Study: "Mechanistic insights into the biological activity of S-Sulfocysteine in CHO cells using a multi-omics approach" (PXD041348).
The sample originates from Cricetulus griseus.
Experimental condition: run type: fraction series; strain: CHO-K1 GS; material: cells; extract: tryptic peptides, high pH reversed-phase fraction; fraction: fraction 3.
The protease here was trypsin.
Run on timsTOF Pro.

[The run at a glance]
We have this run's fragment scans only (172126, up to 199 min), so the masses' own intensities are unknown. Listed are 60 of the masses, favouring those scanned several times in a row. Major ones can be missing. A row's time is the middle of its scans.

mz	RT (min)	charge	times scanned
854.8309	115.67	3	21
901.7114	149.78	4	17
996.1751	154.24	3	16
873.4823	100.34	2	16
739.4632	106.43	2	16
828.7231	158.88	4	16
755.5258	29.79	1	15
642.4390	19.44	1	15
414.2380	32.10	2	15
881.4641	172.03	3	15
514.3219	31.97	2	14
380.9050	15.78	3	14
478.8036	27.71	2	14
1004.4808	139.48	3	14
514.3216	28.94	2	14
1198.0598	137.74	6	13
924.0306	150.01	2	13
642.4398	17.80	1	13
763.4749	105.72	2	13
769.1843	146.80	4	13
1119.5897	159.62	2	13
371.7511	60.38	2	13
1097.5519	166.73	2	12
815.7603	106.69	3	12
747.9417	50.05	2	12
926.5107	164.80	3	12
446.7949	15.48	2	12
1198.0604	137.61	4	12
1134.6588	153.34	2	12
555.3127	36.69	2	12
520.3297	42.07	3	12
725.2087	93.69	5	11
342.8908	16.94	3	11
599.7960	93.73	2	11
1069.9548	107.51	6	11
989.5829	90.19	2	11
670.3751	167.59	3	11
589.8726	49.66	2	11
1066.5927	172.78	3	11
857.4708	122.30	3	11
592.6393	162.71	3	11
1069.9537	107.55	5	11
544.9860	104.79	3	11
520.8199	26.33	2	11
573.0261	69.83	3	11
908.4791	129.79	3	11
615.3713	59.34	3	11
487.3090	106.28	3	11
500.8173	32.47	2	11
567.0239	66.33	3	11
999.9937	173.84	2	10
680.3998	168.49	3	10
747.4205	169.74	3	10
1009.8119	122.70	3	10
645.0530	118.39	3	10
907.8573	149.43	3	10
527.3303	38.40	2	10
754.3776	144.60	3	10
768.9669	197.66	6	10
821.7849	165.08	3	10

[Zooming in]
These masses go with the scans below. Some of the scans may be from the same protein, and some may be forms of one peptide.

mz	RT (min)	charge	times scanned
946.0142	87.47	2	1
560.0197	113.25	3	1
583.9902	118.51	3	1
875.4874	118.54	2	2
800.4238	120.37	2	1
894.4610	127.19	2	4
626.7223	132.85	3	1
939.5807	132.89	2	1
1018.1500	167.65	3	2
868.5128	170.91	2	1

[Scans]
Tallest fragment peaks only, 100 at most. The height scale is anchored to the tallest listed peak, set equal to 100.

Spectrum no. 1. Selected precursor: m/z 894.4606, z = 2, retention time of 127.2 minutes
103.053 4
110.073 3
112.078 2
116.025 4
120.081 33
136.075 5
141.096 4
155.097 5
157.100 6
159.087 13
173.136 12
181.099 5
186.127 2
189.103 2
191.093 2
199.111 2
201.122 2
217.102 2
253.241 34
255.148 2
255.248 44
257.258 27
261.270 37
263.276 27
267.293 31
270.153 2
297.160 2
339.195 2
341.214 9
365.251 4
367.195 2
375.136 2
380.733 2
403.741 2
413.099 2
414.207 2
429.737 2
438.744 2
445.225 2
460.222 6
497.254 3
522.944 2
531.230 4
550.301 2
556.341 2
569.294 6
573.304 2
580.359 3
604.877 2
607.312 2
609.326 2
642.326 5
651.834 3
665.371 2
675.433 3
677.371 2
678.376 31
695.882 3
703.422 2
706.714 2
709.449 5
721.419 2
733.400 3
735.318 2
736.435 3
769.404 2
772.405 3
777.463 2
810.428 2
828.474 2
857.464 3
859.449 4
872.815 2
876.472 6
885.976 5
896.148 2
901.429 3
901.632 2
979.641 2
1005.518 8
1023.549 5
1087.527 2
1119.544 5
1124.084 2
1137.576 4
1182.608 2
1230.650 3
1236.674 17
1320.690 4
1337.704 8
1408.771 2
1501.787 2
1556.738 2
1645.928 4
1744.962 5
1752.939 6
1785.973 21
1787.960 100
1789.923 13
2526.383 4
Candidates:
1. [+304.2071]-STGGAPTFNVTVTMT | 75%
Matched peaks: 120.081 is imm(F) | 678.376 is b5 | 876.472 is b7 | 1005.518 is b8-18 | 1023.549 is b8 | 1137.576 is b9 | 1236.674 is b10 | 1320.690 is b11-17 | 1337.704 is b11

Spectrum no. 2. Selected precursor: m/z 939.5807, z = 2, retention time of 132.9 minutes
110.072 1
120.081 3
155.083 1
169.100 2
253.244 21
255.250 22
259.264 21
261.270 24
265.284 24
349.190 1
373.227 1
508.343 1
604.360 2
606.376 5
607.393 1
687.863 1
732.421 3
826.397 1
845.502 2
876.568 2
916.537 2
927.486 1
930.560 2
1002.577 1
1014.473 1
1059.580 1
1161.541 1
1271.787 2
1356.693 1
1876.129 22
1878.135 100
Candidates:
1. [+304.2071]-SITPAEVGVLVGK[+304.2071] | 75%
Matched peaks: 508.343 is y2 | 606.376 is b3 | 876.568 is y6 | 930.560 is p-18(2+) | 1002.577 is b7 | 1059.580 is b8

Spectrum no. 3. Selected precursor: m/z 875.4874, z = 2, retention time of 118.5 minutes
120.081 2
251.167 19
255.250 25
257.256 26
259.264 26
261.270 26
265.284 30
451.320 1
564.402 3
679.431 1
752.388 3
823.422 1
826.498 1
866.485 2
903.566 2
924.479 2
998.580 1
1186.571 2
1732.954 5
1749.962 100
Candidates:
1. [+304.2071]-FANDATFDIK[+304.2071] | 90%
Matched peaks: 120.081 is imm(F) | 451.320 is y1 | 564.402 is y2 | 679.431 is y3 | 752.388 is b4 | 823.422 is b5 | 826.498 is y4 | 866.485 is p-18(2+) | 924.479 is b6 | 998.580 is y6 | 1186.571 is b8 | 1749.962 is p

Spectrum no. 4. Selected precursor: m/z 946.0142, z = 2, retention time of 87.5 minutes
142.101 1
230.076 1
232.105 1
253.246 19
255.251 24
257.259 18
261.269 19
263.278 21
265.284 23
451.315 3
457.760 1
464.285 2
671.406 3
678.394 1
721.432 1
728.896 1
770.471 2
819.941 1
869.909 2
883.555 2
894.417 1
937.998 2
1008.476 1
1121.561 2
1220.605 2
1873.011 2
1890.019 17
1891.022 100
Candidates:
1. [+304.2071]-GTC[+57.0215]QDAAIVGYK[+304.2071] | 85%
Matched peaks: 451.315 is y1 | 671.406 is y3 | 770.471 is y4 | 883.555 is y5 | 1008.476 is b7 | 1121.561 is b8 | 1220.605 is b9 | 1891.022 is p

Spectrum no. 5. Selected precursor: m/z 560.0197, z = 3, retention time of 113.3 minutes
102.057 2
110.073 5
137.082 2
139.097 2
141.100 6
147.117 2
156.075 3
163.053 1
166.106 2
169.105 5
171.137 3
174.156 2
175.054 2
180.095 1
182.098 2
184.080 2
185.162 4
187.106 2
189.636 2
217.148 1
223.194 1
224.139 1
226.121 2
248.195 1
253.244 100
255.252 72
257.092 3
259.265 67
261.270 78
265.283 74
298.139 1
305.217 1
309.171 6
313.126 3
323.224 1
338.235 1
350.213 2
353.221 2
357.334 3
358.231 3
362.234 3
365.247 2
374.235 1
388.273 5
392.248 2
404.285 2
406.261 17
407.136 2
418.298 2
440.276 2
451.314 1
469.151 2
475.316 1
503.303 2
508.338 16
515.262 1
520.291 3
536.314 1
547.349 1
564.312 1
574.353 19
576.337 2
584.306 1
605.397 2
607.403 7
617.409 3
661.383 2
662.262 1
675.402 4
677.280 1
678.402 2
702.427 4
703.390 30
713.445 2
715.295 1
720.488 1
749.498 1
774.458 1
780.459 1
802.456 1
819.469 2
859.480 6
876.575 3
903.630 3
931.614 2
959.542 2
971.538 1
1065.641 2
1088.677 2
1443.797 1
Candidates:
1. [+304.2071]-TPAEVGVLVGK[+304.2071] | 99%
Matched peaks: 406.261 is b1 | 451.314 is y1 | 475.316 is a2 | 503.303 is b2 | 508.338 is y2 | 574.353 is b3 | 607.403 is y3 | 703.390 is b4 | 720.488 is y4 | 774.458 is a5 | 802.456 is b5 | 859.480 is b6 | 876.575 is y6

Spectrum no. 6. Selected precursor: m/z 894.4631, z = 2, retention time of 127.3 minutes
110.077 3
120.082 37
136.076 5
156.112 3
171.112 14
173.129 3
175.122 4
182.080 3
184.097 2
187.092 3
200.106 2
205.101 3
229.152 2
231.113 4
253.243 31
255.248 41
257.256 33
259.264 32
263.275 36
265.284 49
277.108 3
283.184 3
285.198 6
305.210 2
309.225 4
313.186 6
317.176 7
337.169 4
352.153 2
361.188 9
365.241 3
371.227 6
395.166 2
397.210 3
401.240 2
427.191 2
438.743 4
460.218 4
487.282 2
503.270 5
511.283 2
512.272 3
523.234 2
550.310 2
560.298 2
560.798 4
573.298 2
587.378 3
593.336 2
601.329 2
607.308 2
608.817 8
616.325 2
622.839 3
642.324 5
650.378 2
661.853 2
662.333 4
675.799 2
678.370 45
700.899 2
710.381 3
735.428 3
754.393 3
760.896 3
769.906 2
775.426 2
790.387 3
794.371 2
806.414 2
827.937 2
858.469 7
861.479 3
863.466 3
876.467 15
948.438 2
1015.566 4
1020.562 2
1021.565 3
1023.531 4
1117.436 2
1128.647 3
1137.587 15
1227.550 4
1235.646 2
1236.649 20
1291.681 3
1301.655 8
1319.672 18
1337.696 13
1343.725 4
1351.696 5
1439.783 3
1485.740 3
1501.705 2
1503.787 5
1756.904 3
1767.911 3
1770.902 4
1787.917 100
Candidates:
1. [+304.2071]-STGGAPTFNVTVTMT | 99%
Matched peaks: 120.082 is imm(F) | 352.153 is y3 | 361.188 is FNV internal | 401.240 is VTVT internal | 460.218 is PTFN internal | 550.310 is b3 | 650.378 is a5 | 678.370 is b5 | 775.426 is b6 | 858.469 is b7-18 | 876.467 is b7 | 1023.531 is b8 | 1137.587 is b9 | 1236.649 is b10 | 1319.672 is b11-18 | 1337.696 is b11 | 1787.917 is p

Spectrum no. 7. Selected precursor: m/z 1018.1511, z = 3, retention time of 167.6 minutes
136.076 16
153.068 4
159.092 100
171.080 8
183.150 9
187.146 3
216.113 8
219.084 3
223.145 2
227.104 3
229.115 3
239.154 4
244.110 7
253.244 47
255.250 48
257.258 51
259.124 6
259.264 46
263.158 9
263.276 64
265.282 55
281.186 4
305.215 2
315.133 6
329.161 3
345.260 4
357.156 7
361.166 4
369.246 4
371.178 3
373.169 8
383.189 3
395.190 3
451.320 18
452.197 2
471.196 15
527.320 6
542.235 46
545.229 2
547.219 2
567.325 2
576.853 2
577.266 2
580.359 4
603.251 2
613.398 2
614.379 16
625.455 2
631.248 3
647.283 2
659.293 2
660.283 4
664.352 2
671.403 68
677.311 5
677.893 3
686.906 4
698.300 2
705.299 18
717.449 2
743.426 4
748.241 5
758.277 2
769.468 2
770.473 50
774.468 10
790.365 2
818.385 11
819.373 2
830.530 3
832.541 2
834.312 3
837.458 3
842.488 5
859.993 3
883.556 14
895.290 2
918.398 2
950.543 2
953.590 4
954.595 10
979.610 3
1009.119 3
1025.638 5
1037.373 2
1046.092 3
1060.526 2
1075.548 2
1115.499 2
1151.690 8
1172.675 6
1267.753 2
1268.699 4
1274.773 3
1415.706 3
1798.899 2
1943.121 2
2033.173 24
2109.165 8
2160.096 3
Compared with scan 4, the neutral mass is about 1161.42 Da heavier. Shared peaks include that scan's y1, y3, y4 and y5.
Candidates:
1. [+42.0106]-AGWNAYIDSLM[+15.9949]ADGTC[+57.0215]QDAAIVGYK[+304.2071] | 99%
Matched peaks: 136.076 is imm(Y) | 153.068 is b2-18 | 159.092 is imm(W) | 216.113 is GW-28 internal | 244.110 is GW internal | 305.215 is tag ion | 329.161 is a3 | 357.156 is b3 | 451.320 is y1 | 471.196 is b4 | 542.235 is b5 | 614.379 is y2 | 671.403 is y3 | 705.299 is b6 | 770.473 is y4 | 818.385 is b7 | 883.556 is y5 | 954.595 is y6 | 1025.638 is y7 | 1060.526 is y17(2+)

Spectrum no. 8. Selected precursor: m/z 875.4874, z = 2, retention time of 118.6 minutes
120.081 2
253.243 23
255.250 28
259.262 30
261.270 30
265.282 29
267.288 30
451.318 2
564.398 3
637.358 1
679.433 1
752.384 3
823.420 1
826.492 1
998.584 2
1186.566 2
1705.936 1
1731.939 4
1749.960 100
Same precursor as scan 3 and at about the same time. Shared peaks include that scan's b4, b5, b8, y1, y2, y3, y4 and y6.
Candidates:
1. [+304.2071]-FANDATFDIK[+304.2071] | 90%
Matched peaks: 120.081 is imm(F) | 451.318 is y1 | 564.398 is y2 | 637.358 is b3 | 679.433 is y3 | 752.384 is b4 | 823.420 is b5 | 826.492 is y4 | 998.584 is y6 | 1186.566 is b8 | 1749.960 is p

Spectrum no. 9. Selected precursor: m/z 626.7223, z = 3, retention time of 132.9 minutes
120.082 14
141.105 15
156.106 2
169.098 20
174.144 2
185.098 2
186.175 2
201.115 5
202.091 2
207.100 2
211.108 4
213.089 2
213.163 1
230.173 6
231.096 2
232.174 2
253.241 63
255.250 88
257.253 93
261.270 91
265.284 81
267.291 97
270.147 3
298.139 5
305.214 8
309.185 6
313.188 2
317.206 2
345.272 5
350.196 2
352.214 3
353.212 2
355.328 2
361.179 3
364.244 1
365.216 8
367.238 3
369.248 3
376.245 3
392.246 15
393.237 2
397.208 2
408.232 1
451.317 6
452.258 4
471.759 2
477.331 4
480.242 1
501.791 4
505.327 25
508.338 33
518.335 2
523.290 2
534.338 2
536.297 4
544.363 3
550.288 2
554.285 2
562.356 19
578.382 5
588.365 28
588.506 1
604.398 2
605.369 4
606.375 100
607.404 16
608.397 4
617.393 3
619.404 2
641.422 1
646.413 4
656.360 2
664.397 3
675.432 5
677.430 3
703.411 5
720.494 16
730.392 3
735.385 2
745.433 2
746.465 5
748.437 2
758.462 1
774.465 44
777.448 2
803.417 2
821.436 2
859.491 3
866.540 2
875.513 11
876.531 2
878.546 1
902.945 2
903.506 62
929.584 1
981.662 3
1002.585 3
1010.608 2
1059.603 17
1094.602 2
Relative to scan 5, this peptide measures about 200.11 Da heavier. Shared peaks include scan 5's y1, y2, y3 and y4. Shifted by that mass: that scan's b1 to 606.375 (b3 here), b3 to 774.465 (b5 here), b4 to 903.506 (b6 here), b5 to 1002.585 (b7 here), b6 to 1059.603 (b8 here).
Candidates:
1. [+304.2071]-SITPAEVGVLVGK[+304.2071] | 99%
Matched peaks: 298.139 is PAE internal | 305.214 is tag ion | 364.244 is a1 | 369.248 is VGVL internal | 392.246 is b1 | 397.208 is PAEV internal | 451.317 is y1 | 477.331 is a2 | 505.327 is b2 | 508.338 is y2 | 578.382 is a3 | 588.365 is y9(2+) | 606.375 is b3 | 607.404 is y3 | 720.494 is y4 | 746.465 is a5 | 774.465 is b5 | 875.513 is a6 | 903.506 is b6 | 1002.585 is b7 | 1059.603 is b8

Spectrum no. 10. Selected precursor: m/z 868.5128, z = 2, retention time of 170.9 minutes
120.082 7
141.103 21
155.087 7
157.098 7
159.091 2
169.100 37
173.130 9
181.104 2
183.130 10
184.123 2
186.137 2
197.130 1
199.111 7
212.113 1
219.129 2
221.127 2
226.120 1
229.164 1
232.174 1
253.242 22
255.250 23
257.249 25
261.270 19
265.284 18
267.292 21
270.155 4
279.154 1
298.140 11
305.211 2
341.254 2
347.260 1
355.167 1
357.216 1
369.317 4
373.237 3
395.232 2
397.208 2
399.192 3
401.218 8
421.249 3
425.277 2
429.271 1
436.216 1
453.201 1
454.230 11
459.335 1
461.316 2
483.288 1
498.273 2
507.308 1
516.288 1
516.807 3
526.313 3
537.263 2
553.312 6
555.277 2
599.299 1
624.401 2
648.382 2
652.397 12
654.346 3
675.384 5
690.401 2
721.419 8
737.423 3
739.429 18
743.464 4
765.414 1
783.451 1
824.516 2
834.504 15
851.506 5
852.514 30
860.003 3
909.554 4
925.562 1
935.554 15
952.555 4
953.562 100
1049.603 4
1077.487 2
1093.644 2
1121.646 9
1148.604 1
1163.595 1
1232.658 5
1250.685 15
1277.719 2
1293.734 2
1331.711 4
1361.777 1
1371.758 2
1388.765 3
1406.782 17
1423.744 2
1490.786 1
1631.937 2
Candidates:
1. [+304.2071]-TFVSITPAEVGVLV | 99%
Matched peaks: 120.082 is imm(F) | 298.140 is PAE internal | 305.211 is tag ion | 397.208 is PAEV internal | 454.230 is PAEVG internal | 624.401 is a3 | 652.397 is b3 | 721.419 is b4-18 | 739.429 is b4 | 783.451 is y8 | 824.516 is a5 | 834.504 is b5-18 | 852.514 is b5 | 860.003 is p-17(2+) | 925.562 is a6 | 935.554 is b6-18 | 953.562 is b6 | 1121.646 is b8 | 1250.685 is b9 | 1388.765 is b11-18 | 1406.782 is b11

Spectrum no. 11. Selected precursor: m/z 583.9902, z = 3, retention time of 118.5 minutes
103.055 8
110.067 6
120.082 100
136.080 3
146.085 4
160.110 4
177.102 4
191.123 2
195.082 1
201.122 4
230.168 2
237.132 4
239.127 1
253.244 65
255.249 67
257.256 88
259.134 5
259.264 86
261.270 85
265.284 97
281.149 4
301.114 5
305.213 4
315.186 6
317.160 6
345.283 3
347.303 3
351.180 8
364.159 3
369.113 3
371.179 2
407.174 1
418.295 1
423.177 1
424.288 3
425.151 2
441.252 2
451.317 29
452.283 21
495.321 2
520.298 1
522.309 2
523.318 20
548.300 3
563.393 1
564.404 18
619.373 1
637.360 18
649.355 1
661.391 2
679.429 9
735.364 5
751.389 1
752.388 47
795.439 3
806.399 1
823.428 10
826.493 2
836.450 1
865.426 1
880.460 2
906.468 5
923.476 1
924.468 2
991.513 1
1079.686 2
The same neutral mass as scan 3, at another charge and at about the same time. The peaks in common include scan 3's b4, b5, b6, y1, y2, y3 and y4.
Candidates:
1. [+304.2071]-FANDATFDIK[+304.2071] | 99%
Matched peaks: 120.082 is imm(F) | 301.114 is AND internal | 305.213 is tag ion | 424.288 is a1 | 451.317 is y1 | 452.283 is b1 | 495.321 is a2 | 523.318 is b2 | 548.300 is y7-18(2+) | 564.404 is y2 | 637.360 is b3 | 679.429 is y3 | 735.364 is b4-17 | 752.388 is b4 | 806.399 is b5-17 | 823.428 is b5 | 826.493 is y4 | 906.468 is b6-18 | 924.468 is b6

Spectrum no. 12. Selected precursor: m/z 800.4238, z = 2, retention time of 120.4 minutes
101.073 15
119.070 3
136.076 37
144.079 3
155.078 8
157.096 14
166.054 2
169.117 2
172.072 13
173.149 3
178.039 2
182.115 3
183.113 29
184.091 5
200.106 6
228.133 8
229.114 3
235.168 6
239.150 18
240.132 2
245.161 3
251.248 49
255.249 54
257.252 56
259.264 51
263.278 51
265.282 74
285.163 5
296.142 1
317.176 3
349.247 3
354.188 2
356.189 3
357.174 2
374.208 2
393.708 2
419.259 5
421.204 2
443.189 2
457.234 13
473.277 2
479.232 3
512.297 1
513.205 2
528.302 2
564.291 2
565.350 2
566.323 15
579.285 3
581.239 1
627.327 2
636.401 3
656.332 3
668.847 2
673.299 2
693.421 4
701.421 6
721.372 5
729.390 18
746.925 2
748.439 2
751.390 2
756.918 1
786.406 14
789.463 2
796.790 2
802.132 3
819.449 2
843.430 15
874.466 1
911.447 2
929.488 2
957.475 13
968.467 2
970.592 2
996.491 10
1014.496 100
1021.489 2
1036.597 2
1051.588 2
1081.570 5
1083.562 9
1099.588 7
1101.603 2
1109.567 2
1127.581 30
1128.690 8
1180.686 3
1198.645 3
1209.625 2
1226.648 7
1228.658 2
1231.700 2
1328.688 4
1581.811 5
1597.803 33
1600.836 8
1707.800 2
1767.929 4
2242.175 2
Candidates:
1. [+304.2071]-NFYGGNGIVGAQV | 99%
Matched peaks: 136.076 is imm(Y) | 228.133 is y2-18 | 229.114 is y2-17 | 317.176 is y3 | 357.174 is y4-17 | 374.208 is y4 | 419.259 is b1 | 473.277 is y5 | 566.323 is b2 | 729.390 is b3 | 786.406 is b4 | 843.430 is b5 | 957.475 is b6 | 996.491 is b7-18 | 1014.496 is b7 | 1099.588 is a8 | 1109.567 is b8-18 | 1127.581 is b8 | 1209.625 is b9-17 | 1226.648 is b9

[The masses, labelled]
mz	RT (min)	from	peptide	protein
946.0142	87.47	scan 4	[+304.2071]-GTC[+57.0215]QDAAIVGYK[+304.2071]	Pfn1
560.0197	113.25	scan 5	[+304.2071]-TPAEVGVLVGK[+304.2071]	Pfn1
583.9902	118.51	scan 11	[+304.2071]-FANDATFDIK[+304.2071]	Pdha1
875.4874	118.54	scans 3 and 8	[+304.2071]-FANDATFDIK[+304.2071]	Pdha1
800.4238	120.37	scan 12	[+304.2071]-NFYGGNGIVGAQV	Pdha1
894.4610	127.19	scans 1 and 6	[+304.2071]-STGGAPTFNVTVTMT	Pfn1
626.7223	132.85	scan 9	[+304.2071]-SITPAEVGVLVGK[+304.2071]	Pfn1
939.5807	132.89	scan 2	[+304.2071]-SITPAEVGVLVGK[+304.2071] (uncertain)	Pfn1, if the peptide is right
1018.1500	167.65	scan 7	[+42.0106]-AGWNAYIDSLM[+15.9949]ADGTC[+57.0215]QDAAIVGYK[+304.2071]	Pfn1
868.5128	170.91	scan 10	[+304.2071]-TFVSITPAEVGVLV	Pfn1

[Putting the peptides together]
- Scans 3, 8, 11 and 12: 2 peptides of Pyruvate dehydrogenase E1 component subunit alpha (Pdha1, G3H5K6). These scans cover residues 30-39 and 159-171 of its 390 residues.
- Scans 4, 5, 6, 7, 9 and 10: 6 peptides of Profilin (Pfn1, A0A3L7GNI5). These scans cover residues 2-26, 39-54 and 92-106 of its 140 residues. Scans 1 and 2 may belong here too.